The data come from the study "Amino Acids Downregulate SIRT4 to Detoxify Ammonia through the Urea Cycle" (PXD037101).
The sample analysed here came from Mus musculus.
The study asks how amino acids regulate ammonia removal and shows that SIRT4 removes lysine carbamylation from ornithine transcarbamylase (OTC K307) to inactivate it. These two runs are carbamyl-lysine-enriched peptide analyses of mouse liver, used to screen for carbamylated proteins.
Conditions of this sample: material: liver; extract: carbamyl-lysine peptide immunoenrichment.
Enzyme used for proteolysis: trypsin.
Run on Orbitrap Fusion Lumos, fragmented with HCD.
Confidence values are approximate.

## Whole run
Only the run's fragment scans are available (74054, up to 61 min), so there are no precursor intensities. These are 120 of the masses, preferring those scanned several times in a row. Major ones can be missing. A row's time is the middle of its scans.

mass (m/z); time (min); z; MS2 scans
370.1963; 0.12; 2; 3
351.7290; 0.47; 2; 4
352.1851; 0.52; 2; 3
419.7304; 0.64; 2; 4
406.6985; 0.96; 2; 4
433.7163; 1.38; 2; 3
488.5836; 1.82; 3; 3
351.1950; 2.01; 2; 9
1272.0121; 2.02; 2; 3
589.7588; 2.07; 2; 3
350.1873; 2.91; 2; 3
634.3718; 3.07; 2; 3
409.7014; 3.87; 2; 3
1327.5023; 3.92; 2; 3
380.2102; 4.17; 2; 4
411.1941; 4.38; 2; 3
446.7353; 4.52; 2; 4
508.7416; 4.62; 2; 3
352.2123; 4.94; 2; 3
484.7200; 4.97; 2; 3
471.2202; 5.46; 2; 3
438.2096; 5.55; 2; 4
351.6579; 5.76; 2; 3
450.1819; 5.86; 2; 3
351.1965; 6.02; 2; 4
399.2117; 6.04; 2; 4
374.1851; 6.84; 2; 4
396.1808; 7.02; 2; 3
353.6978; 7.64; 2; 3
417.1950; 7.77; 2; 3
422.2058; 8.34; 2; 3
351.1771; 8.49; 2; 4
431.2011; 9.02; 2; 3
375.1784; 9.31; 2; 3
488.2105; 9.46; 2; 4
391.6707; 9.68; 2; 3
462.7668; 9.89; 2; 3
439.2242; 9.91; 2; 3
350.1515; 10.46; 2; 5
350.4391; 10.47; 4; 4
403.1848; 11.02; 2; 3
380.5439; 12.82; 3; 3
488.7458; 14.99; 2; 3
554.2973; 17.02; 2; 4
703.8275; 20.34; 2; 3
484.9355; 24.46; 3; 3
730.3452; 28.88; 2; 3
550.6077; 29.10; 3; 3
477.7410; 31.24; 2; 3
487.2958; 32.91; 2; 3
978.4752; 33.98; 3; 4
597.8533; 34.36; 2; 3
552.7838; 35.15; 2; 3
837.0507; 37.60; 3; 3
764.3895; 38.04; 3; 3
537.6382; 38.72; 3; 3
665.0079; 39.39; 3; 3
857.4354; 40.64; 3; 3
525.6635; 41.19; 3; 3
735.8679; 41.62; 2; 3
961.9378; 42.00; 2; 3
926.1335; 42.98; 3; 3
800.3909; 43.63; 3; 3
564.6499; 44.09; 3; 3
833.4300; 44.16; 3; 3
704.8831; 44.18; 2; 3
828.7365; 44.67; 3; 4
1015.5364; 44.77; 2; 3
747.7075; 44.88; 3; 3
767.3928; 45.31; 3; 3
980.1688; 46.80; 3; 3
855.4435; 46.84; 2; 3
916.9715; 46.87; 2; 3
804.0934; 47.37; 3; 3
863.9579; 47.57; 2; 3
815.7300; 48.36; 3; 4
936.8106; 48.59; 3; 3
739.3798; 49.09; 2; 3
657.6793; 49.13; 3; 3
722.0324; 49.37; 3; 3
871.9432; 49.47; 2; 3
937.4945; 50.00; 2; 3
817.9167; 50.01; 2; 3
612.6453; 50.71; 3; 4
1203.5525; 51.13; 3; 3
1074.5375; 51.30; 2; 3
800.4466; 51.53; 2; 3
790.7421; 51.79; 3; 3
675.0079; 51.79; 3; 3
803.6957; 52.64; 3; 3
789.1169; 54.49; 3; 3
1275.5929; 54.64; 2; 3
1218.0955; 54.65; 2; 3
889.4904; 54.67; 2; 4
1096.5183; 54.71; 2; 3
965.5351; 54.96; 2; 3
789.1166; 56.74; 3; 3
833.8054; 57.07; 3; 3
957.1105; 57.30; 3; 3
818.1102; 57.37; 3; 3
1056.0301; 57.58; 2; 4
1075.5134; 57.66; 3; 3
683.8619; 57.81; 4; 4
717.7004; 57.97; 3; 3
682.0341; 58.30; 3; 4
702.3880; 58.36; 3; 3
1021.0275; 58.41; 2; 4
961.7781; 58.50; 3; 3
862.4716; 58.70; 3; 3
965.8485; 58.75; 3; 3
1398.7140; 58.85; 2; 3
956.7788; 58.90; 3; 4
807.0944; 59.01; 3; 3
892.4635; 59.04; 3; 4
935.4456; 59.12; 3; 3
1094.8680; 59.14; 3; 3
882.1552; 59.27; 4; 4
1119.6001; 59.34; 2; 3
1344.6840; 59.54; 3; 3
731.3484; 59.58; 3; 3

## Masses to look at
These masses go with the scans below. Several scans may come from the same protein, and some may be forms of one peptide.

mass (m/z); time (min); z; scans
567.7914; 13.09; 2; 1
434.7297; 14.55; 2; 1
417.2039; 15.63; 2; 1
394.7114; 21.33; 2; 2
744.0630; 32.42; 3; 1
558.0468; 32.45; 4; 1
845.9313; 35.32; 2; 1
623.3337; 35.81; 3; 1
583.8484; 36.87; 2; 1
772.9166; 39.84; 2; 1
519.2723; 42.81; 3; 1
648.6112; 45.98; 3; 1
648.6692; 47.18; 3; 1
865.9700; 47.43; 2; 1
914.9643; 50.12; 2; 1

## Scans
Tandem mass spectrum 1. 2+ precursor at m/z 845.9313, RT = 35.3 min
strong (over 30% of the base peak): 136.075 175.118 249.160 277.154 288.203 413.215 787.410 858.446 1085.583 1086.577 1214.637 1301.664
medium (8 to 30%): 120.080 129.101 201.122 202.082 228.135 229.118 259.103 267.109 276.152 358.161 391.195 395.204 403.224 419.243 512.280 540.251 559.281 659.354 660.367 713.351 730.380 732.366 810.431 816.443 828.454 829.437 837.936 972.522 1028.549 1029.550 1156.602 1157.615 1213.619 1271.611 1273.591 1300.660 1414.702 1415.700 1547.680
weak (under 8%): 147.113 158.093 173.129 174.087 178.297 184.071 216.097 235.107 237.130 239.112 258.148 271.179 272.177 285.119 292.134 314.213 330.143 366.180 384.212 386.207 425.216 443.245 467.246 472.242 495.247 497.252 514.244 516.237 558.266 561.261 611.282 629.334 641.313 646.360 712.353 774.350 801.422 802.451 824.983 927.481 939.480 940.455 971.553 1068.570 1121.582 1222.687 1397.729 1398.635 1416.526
Interpreted peaks: 147.113 y1 +K; 276.152 y2 +E; 413.215 y3 +H; 512.280 y4 +V; 659.354 y5 +F; 730.380 y6 +A; 787.410 y7 +G; 858.446 y8 +A; 1028.549 y10 +GL; 1085.583 y11 +G; 1156.602 y12 +A; 1213.619 y13 +G; 1300.660 y14 +S; 1414.702 y15 +N; 277.154 b2 +YL; 391.195 b3 +N; 1415.700 b15; 129.101 y1-H2O; 258.148 y2-H2O; 395.204 y3-H2O; 495.247 y4-NH3; 713.351 y6-NH3; 249.160 a2; 174.087 int(NS-CO); 184.071 int(NS-H2O); 202.082 int(NS); 216.097 int(SGA); 228.135 int(LN); 239.112 int(HE-CO); 259.103 int(NSG); 267.109 int(HE); 120.080 imm F; 136.075 imm Y
Suggested sequence: YLNSGAGGLAGAFVHEK [99%]

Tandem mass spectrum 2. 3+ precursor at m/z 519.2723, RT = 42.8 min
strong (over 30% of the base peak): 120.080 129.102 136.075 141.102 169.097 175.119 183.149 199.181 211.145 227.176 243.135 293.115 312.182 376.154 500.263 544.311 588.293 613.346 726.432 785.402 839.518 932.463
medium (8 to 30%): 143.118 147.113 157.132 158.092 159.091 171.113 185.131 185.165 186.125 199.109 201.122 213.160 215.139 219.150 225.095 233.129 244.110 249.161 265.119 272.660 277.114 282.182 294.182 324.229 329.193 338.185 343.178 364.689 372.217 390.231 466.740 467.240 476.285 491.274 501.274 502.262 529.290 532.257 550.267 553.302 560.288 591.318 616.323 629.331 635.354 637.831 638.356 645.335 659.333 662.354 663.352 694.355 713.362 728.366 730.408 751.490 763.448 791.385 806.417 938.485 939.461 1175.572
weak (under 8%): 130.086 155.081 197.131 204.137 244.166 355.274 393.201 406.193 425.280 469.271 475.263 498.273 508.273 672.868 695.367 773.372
Interpreted peaks: 175.119 y1 +R; 476.285 y4 +LST; 591.318 y5 +D; 728.366 y6 +H; 364.689 y6++; 785.402 y7 +G; 393.201 y7++; 932.463 y8 +F; 466.740 y8++; 1175.572 y10 +GW; 588.293 y10++; 637.831 y11++ +V; 694.355 y12++ +L; 169.097 b2 +PA; 282.182 b3 +L; 158.092 y1-NH3; 141.102 a2; 343.178 int(VGW); 120.080 imm F; 159.091 imm W; 467.240 y8++ isotope
Suggested sequence: PALVGWFGHDLSTR [99%]

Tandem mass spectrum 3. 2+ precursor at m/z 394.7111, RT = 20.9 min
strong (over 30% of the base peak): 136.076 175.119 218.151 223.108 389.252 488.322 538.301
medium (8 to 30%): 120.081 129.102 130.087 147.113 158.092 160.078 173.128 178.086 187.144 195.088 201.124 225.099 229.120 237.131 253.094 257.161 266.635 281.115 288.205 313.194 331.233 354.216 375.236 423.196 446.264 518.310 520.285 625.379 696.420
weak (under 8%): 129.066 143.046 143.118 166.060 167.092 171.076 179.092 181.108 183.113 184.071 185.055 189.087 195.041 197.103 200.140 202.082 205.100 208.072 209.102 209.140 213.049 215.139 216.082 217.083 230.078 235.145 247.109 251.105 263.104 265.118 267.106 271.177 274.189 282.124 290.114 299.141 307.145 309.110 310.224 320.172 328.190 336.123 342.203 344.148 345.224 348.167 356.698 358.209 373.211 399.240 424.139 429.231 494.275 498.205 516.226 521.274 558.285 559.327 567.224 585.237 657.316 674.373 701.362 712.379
Interpreted peaks: 147.113 y1 +K; 218.151 y2 +A; 331.233 y3 +I; 446.264 y4 +D; 674.373 y6 +DI; 230.078 b2 +ND; 129.102 y1-H2O; 130.087 y1-NH3; 200.140 y2-H2O; 201.124 y2-NH3; 429.231 y4-NH3; 213.049 b2-NH3; 202.082 a2
Suggested sequence: NDIDIAK [65%]; else NDIDLAK [25%]
These differ only by I and L, which have the same mass.

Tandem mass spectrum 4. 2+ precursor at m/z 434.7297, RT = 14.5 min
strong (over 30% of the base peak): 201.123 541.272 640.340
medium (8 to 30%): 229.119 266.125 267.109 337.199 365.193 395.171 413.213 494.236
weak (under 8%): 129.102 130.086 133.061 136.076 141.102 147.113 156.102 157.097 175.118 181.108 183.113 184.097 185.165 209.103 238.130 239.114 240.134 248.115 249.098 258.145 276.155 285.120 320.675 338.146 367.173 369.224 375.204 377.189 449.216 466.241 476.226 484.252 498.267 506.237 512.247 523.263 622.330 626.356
Interpreted peaks: 147.113 y1 +K; 276.155 y2 +E; 413.213 y3 +H; 484.252 y4 +A; 541.272 y5 +G; 640.340 y6 +V; 320.675 y6++; 229.119 b2 +DI; 129.102 y1-H2O; 130.086 y1-NH3; 258.145 y2-H2O; 466.241 y4-H2O; 523.263 y5-H2O; 622.330 y6-H2O; 201.123 a2; 157.097 int(VG); 181.108 int(AH-CO); 209.103 int(AH); 239.114 int(HE-CO); 249.098 int(HE-H2O); 266.125 int(GAH); 267.109 int(HE); 338.146 int(AHE); 365.193 int(VGAH)
Suggested sequence: DIVGAHEK [99%]

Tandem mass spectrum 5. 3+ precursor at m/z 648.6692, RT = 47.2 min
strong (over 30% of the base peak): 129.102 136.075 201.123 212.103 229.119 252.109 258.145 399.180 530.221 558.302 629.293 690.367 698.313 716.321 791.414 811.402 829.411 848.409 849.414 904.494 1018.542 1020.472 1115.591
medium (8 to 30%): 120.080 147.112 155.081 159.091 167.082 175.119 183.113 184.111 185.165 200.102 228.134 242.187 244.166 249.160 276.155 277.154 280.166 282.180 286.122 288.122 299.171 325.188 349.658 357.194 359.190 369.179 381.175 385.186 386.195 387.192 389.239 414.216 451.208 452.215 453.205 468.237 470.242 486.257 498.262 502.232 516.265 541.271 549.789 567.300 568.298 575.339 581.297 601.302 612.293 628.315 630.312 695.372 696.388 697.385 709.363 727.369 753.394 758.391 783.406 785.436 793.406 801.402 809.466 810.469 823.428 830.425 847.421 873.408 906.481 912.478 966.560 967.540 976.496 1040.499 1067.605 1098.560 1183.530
Interpreted peaks: 147.112 y1 +K; 276.155 y2 +E; 389.239 y3 +I; 575.339 y5 +SV; 690.367 y6 +D; 791.414 y7 +T; 904.494 y8 +I; 1018.542 y9 +N; 1115.591 y10 +P; 558.302 y10++; 252.109 b2 +HN; 399.180 b3 +F; 530.221 b4 +M; 629.293 b5 +V; 716.321 b6 +S; 829.411 b7 +L; 1040.499 b9 +PN; 129.102 y1-H2O; 258.145 y2-H2O; 1098.560 y10-NH3; 549.789 y10-NH3++; 381.175 b3-H2O; 698.313 b6-H2O; 349.658 b6-H2O++; 811.402 b7-H2O; 568.298 b10-H2O++; 183.113 int(SL-H2O); 201.123 int(SL); 212.103 int(PN); 228.134 int(NI); 325.188 int(LPN); 120.080 imm F
Suggested sequence: HNFMVSLPNITDSVIEK [99%]

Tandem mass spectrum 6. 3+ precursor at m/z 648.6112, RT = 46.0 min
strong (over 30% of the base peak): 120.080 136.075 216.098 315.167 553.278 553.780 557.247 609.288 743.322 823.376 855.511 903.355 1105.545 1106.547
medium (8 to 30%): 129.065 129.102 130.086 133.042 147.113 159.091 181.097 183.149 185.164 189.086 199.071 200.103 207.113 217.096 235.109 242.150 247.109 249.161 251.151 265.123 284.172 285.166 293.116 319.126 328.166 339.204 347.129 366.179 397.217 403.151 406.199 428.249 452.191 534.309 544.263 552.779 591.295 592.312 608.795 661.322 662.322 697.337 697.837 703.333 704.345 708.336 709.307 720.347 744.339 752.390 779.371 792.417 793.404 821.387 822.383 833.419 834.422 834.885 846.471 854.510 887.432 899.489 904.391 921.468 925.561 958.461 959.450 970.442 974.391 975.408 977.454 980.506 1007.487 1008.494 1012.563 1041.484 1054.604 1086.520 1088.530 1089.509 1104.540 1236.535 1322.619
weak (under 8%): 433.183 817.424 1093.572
Interpreted peaks: 147.113 y1 +K; 557.247 y4 +C[Carbamidomethyl]SY; 743.322 y5 +W; 903.355 y6 +C[Carbamidomethyl]; 974.391 y7 +A; 251.151 b2 +LH; 366.179 b3 +D; 609.288 b5 +WG; 823.376 b7 +VD; 970.442 b8 +F; 1041.484 b9 +A; 129.102 y1-H2O; 130.086 y1-NH3; 120.080 imm F; 133.042 imm C(cam); 136.075 imm Y; 159.091 imm W
Suggested sequence: LHDWGVDFAC[Carbamidomethyl]WC[Carbamidomethyl]SYK [99%]

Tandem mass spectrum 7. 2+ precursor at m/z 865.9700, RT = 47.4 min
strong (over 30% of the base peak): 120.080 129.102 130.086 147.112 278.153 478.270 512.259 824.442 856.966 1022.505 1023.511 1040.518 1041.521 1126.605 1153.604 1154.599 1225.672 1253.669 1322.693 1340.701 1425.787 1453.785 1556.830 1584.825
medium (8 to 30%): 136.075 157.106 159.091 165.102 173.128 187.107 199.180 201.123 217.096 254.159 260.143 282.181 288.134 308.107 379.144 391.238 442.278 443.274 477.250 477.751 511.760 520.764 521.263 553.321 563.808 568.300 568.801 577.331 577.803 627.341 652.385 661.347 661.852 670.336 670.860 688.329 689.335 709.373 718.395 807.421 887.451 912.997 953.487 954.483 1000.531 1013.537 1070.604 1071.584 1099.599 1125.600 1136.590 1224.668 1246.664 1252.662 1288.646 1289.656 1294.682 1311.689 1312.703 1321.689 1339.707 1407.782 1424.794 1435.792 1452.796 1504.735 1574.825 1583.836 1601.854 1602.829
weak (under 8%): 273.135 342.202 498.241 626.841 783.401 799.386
Interpreted peaks: 147.112 y1 +K; 278.153 y2 +M; 391.238 y3 +L; 478.270 y4 +S; 577.331 y5 +V; 254.159 b2 +RP; 553.321 b4 +WI; 652.385 b5 +V; 824.442 b7 +GD; 953.487 b8 +E; 477.250 b8++; 1040.518 b9 +S; 520.764 b9++; 1153.604 b10 +I; 1252.662 b11 +V; 626.841 b11++; 1339.707 b12 +S; 1452.796 b13 +L; 1583.836 b14 +M; 129.102 y1-H2O; 130.086 y1-NH3; 260.143 y2-H2O; 1556.830 y14-NH3; 807.421 b7-NH3; 1022.505 b9-H2O; 511.760 b9-H2O++; 1136.590 b10-NH3; 568.300 b10-H2O++; 568.801 b10-NH3++; 1321.689 b12-H2O; 1322.693 b12-NH3; 661.347 b12-H2O++; 661.852 b12-NH3++; 718.395 b13-NH3++; 783.401 b14-H2O++; 1125.600 a10; 1224.668 a11; 1424.794 a13; 856.966 parent-NH3++; 173.128 int(SI-CO); 187.107 int(VS); 201.123 int(SI); 159.091 imm W; 477.751 b8++ isotope; 512.259 b9-H2O++ isotope; 521.263 b9++ isotope; 627.341 b11++ isotope; 954.483 b8 isotope; 1023.511 b9-H2O isotope; 1041.521 b9 isotope; 1126.605 a10 isotope; 1154.599 b10 isotope; 1225.672 a11 isotope; 1253.669 b11 isotope; 1340.701 b12 isotope; 1425.787 a13 isotope
Suggested sequence: RPWIVGDESIVSLMK with an M+1 precursor [99%]

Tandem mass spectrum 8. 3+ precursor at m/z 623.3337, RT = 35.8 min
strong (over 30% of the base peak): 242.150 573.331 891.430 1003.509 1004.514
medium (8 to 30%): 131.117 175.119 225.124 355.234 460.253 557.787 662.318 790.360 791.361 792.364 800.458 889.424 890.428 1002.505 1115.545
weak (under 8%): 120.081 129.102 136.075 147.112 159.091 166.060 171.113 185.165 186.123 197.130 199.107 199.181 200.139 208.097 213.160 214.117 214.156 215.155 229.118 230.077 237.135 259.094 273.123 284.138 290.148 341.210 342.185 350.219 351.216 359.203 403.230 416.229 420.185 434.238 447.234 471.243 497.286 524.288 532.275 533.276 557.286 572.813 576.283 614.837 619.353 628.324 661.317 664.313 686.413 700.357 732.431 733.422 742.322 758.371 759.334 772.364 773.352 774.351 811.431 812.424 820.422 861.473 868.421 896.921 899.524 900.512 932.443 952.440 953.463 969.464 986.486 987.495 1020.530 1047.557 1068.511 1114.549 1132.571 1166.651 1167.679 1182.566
Interpreted peaks: 175.119 y1 +R; 359.203 y3 +PS; 460.253 y4 +T; 573.331 y5 +I; 686.413 y6 +I; 800.458 y7 +N; 899.524 y8 +V; 230.077 b2 +DN; 759.334 b7; 969.464 b9 +PI; 1182.566 b11 +VN; 420.185 b8-NH3++; 952.440 b9-NH3
Suggested sequence: DNTENKGPIVNIITPSR [90%]
Probably mixed in: IQLVEEELDR [z=2] - 242.150 b2; 290.148 y2; 355.234 b3; 403.230 y3; 532.275 y4; 661.317 y5; 790.360 y6; 889.424 y7; 1002.505 y8

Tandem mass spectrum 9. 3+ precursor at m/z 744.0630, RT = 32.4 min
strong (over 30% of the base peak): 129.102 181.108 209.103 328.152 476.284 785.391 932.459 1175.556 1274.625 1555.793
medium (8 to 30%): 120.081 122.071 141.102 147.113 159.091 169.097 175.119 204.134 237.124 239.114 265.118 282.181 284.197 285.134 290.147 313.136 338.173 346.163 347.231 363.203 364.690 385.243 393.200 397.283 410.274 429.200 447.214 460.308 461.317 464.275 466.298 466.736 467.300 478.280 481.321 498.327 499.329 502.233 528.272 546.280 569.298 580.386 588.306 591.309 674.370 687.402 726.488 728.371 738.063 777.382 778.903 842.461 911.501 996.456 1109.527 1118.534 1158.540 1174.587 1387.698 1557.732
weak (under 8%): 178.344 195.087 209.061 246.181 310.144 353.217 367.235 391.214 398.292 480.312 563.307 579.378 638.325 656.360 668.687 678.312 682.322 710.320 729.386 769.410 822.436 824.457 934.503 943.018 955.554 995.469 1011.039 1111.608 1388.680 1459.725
Interpreted peaks: 175.119 y1 +R; 363.203 y3 +ST; 476.284 y4 +L; 591.309 y5 +D; 728.371 y6 +H; 364.690 y6++; 785.391 y7 +G; 393.200 y7++; 932.459 y8 +F; 466.736 y8++; 1118.534 y9 +W; 1175.556 y10 +G; 1274.625 y11 +V; 1387.698 y12 +L; 1555.793 y14 +PA; 1011.039 y18++; 209.103 b2 +HA; 346.163 b3 +H; 447.214 b4 +T; 546.280 b5 +V; 674.370 b6 +K; 842.461 b8 +PA; 955.554 b9 +L; 478.280 b9++; 1158.540 y10-NH3; 769.410 y14-H2O++; 328.152 b3-H2O; 429.200 b4-H2O; 528.272 b5-H2O; 656.360 b6-H2O; 824.457 b8-H2O; 181.108 a2; 738.063 parent-NH3+++; 141.102 int(PA-CO); 169.097 int(PA); 195.087 int(GH); 239.114 int(HT); 282.181 int(PAL); 284.197 int(ALV); 410.274 int(KPAL); 120.081 imm F; 159.091 imm W
Suggested sequence: HAHTVKPALVGWFGHDLSTR with an M+1 precursor [99%]

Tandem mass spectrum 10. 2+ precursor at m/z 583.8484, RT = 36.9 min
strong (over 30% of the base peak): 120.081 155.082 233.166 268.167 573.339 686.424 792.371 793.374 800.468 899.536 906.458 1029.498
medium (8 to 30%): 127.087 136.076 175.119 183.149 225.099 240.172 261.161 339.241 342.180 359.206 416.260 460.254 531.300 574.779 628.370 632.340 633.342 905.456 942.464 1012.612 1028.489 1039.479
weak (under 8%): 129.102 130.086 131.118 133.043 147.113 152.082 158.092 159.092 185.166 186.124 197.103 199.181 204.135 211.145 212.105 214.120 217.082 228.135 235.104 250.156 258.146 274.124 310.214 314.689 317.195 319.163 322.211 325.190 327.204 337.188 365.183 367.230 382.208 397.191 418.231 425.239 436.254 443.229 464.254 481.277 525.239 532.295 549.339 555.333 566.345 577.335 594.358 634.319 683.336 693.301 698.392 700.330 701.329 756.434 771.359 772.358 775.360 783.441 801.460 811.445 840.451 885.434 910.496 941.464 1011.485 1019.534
Compared with scan 8, this peptide measures about 701.30 Da lighter. Recurring here: that scan's y1, y3, y4, y5, y6, y7 and y8. Shifted by that mass: scan 8's b9 to 268.167 (b3 here), b11 to 481.277 (b5 here).
Interpreted peaks: 175.119 y1 +R; 359.206 y3 +PS; 460.254 y4 +T; 573.339 y5 +I; 686.424 y6 +I; 800.468 y7 +N; 899.536 y8 +V; 1012.612 y9 +I; 555.333 y10++ +P; 155.082 b2 +GP; 268.167 b3 +I; 367.230 b4 +V; 481.277 b5 +N; 594.358 b6 +I; 158.092 y1-NH3; 342.180 y3-NH3; 443.229 y4-NH3; 783.441 y7-NH3; 250.156 b3-H2O; 464.254 b5-NH3; 577.335 b6-NH3; 127.087 a2; 240.172 a3; 339.241 a4; 310.214 int(PIV); 327.204 int(IVN)
Suggested sequence: GPIVNIITPSR [99%]
Probably mixed in: FLIC[Carbamidomethyl]TDVAAR [z=2] - 261.161 b2; 317.195 y3; 416.260 y4; 632.340 y6; 792.371 y7; 905.456 y8

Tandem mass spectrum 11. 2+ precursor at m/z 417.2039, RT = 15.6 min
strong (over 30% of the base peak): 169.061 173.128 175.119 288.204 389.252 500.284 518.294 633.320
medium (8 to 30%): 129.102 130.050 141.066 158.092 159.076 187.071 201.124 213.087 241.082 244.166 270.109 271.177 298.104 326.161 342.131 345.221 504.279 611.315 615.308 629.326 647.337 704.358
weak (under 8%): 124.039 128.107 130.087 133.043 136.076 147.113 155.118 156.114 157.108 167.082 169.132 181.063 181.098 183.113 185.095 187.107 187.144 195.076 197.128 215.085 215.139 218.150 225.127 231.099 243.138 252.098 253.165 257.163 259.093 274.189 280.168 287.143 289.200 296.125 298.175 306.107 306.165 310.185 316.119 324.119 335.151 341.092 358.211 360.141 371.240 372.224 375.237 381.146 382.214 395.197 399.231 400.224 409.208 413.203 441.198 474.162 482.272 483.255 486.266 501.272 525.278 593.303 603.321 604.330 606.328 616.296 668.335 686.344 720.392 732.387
Interpreted peaks: 175.119 y1 +R; 288.204 y2 +L; 389.252 y3 +T; 518.294 y4 +E; 647.337 y5 +E; 704.358 y6 +G; 187.071 b2 +EG; 157.108 y1-H2O; 158.092 y1-NH3; 271.177 y2-NH3; 371.240 y3-H2O; 372.224 y3-NH3; 500.284 y4-H2O; 501.272 y4-NH3; 629.326 y5-H2O; 686.344 y6-H2O; 169.061 b2-H2O; 298.104 b3-H2O; 159.076 a2; 187.144 int(TL-CO); 197.128 int(TL-H2O); 213.087 int(ET-H2O); 215.139 int(TL); 231.099 int(ET); 241.082 int(EE-H2O); 259.093 int(EE); 342.131 int(EET-H2O); 360.141 int(EET)
Suggested sequence: EGEETLR [99%]

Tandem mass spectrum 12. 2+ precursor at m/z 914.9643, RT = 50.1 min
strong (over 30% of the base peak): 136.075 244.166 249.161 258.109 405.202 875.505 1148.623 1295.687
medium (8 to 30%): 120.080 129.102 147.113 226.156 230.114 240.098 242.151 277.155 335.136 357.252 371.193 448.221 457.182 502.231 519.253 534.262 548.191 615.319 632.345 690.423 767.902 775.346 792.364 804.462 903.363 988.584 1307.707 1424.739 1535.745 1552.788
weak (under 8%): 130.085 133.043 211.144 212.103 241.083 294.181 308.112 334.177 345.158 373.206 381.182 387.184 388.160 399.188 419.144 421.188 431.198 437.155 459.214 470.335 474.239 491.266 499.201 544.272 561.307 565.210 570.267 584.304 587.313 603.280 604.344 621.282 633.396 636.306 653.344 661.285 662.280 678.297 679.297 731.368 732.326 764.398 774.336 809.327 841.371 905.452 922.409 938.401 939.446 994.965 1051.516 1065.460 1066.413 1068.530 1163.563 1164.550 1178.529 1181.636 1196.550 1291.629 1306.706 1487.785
Interpreted peaks: 147.113 y1 +K; 244.166 y2 +P; 357.252 y3 +L; 470.335 y4 +L; 633.396 y5 +Y; 690.423 y6 +G; 804.462 y7 +N; 875.505 y8 +A; 988.584 y9 +L; 1148.623 y10 +C[Carbamidomethyl]; 1295.687 y11 +F; 1424.739 y12 +E; 1552.788 y13 +Q; 277.155 b2 +YI; 534.262 b4 +QE; 841.371 b6 +FC[Carbamidomethyl]; 1196.550 b10; 129.102 y1-H2O; 130.085 y1-NH3; 226.156 y2-H2O; 1535.745 y13-NH3; 767.902 y13-H2O++; 1178.529 b10-H2O; 249.161 a2; 211.144 int(LP); 230.114 int(QE-CO); 240.098 int(QE-H2O); 242.151 int(IQ); 258.109 int(QE); 334.177 int(GYL); 335.136 int(NGY); 345.158 int(C[Carbamidomethyl]LA); 371.193 int(IQE); 448.221 int(NGYL); 565.210 int(QEFC[Carbamidomethyl]); 120.080 imm F; 133.043 imm C(cam); 136.075 imm Y
Suggested sequence: YIQEFC[Carbamidomethyl]LANGYLLPK [90%]

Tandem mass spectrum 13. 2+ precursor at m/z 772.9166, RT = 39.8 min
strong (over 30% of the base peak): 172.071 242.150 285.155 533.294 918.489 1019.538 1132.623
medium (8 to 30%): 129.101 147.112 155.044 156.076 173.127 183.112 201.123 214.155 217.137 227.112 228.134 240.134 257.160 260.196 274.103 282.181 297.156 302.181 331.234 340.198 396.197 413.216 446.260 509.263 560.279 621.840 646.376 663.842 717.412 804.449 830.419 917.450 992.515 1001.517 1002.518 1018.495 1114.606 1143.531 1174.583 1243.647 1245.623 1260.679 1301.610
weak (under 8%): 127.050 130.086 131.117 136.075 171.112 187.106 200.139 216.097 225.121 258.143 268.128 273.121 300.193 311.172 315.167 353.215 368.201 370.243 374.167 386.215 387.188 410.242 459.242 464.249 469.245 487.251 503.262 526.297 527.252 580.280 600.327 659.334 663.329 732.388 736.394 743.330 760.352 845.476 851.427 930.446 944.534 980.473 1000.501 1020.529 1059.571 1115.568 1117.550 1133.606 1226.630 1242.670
Interpreted peaks: 147.112 y1 +K; 260.196 y2 +L; 331.234 y3 +A; 446.260 y4 +D; 533.294 y5 +S; 646.376 y6 +I; 717.412 y7 +A; 804.449 y8 +S; 918.489 y9 +N; 1019.538 y10 +T; 1132.623 y11 +L; 1260.679 y12 +Q; 172.071 b2 +GN; 285.155 b3 +I; 413.216 b4 +Q; 526.297 b5 +L; 129.101 y1-H2O; 130.086 y1-NH3; 1001.517 y10-H2O; 1002.518 y10-NH3; 1114.606 y11-H2O; 1242.670 y12-H2O; 1243.647 y12-NH3; 621.840 y12-H2O++; 155.044 b2-NH3; 268.128 b3-NH3; 509.263 b5-NH3; 257.160 a3; 173.127 int(IS-CO); 183.112 int(IS-H2O); 200.139 int(NI-CO); 201.123 int(IS); 214.155 int(IQ-CO); 216.097 int(TN); 228.134 int(NI); 242.150 int(IQ); 273.121 int(NSA); 274.103 int(SDA); 374.167 int(TNSA); 387.188 int(AISD)
Suggested sequence: GNIQLTNSAISDALK [99%]

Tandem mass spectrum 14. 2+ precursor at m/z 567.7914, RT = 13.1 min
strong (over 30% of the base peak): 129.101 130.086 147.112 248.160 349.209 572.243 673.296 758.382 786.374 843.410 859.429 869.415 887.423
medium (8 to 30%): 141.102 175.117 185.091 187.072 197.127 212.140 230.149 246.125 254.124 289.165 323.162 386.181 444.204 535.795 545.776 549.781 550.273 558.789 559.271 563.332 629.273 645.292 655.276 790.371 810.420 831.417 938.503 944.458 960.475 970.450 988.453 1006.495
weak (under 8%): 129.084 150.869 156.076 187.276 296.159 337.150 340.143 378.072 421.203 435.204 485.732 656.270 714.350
Interpreted peaks: 147.112 y1 +K; 248.160 y2 +T; 349.209 y3 +T; 563.332 y5 +TL; 386.181 b3 +NRD; 572.243 b5 +GE; 673.296 b6 +T; 337.150 b6++; 786.374 b7 +L; 887.423 b8 +T; 988.453 b9 +T; 129.101 y1-H2O; 130.086 y1-NH3; 230.149 y2-H2O; 254.124 b2-NH3; 655.276 b6-H2O; 656.270 b6-NH3; 869.415 b8-H2O; 435.204 b8-H2O++; 970.450 b9-H2O; 485.732 b9-H2O++; 645.292 a6; 758.382 a7; 859.429 a8; 960.475 a9; 558.789 parent-H2O++; 559.271 parent-NH3++; 187.072 int(GE)
Suggested sequence: NRDGETLTTK [99%]

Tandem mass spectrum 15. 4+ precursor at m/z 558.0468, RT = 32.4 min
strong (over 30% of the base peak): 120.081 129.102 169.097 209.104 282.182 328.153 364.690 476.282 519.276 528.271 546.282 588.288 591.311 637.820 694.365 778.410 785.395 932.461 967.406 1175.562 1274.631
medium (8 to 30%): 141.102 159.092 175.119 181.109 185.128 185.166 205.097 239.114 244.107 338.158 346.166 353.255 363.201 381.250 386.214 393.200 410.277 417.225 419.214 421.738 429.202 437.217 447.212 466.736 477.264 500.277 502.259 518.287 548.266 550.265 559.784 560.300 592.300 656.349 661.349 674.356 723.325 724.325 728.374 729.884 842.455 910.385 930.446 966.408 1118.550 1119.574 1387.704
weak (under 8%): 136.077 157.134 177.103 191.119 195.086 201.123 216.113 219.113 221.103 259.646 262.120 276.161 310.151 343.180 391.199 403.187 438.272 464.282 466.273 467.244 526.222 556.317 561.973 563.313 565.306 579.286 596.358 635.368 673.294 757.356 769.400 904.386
Relative to scan 2, this peptide measures about 673.36 Da heavier. Recurring here: that scan's y7, y7++, y8, y8++, y10, y10++, y11++ and y12++. Shifted by that mass: that scan's b2 to 842.455 (b8 here).
Interpreted peaks: 175.119 y1 +R; 363.201 y3 +ST; 476.282 y4 +L; 591.311 y5 +D; 728.374 y6 +H; 364.690 y6++; 785.395 y7 +G; 393.200 y7++; 932.461 y8 +F; 466.736 y8++; 1118.550 y9 +W; 559.784 y9++; 1175.562 y10 +G; 588.288 y10++; 1274.631 y11 +V; 637.820 y11++; 1387.704 y12 +L; 694.365 y12++; 729.884 y13++ +A; 778.410 y14++ +P; 519.276 y14+++; 561.973 y15+++ +K; 674.356 y18+++ +HTV; 209.104 b2 +HA; 346.166 b3 +H; 447.212 b4 +T; 546.282 b5 +V; 386.214 b7++ +KP; 842.455 b8 +A; 421.738 b8++; 556.317 b11++ +LVG; 579.286 y10-H2O++; 769.400 y14-H2O++; 328.153 b3-H2O; 429.202 b4-H2O; 528.271 b5-H2O; 181.109 a2; 419.214 a4; 518.287 a5; 141.102 int(PA-CO); 157.134 int(AL-CO); 169.097 int(PA); 177.103 int(FG-CO); 185.128 int(AL); 201.123 int(TV); 205.097 int(FG); 216.113 int(GW-CO); 221.103 int(HT-H2O); 239.114 int(HT); 244.107 int(GW); 282.182 int(PAL); 310.151 int(AHT); 343.180 int(VGW); 381.250 int(PALV); 410.277 int(KPAL); 438.272 int(PALVG); 120.081 imm F; 159.092 imm W
Suggested sequence: HAHTVKPALVGWFGHDLSTR [99%]

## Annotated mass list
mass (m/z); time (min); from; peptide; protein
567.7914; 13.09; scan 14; NRDGETLTTK; Fdx1
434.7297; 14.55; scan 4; DIVGAHEK; Kynu
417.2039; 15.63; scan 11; EGEETLR; Kynu
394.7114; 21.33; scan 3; NDIDIAK (I or L uncertain); Iigp1
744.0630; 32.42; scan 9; HAHTVKPALVGWFGHDLSTR with an M+1 precursor; Kynu
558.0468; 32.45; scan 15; HAHTVKPALVGWFGHDLSTR; Kynu
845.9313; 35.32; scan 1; YLNSGAGGLAGAFVHEK; Kynu
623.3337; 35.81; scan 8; DNTENKGPIVNIITPSR; Kynu
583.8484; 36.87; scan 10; GPIVNIITPSR; Kynu
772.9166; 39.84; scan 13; GNIQLTNSAISDALK; Iigp1
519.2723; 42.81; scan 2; PALVGWFGHDLSTR; Kynu
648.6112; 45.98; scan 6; LHDWGVDFAC[Carbamidomethyl]WC[Carbamidomethyl]SYK; Kynu
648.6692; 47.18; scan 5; HNFMVSLPNITDSVIEK; Iigp1
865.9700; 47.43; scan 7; RPWIVGDESIVSLMK with an M+1 precursor; Kynu
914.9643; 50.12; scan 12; YIQEFC[Carbamidomethyl]LANGYLLPK; Iigp1

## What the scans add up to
- Scans 1, 2, 4, 6, 7, 8, 9, 10, 11 and 15: 9 peptides of Kynureninase (Kynu, Q9CXF0). These scans cover residues 107-129, 194-200, 262-313 and 379-395 of its 464 residues.
- Scans 3, 5, 12 and 13: 4 peptides of Interferon-inducible GTPase 1 (Iigp1, Q9QZ85). These scans cover residues 49-63, 163-169, 257-273 and 366-380 of its 413 residues.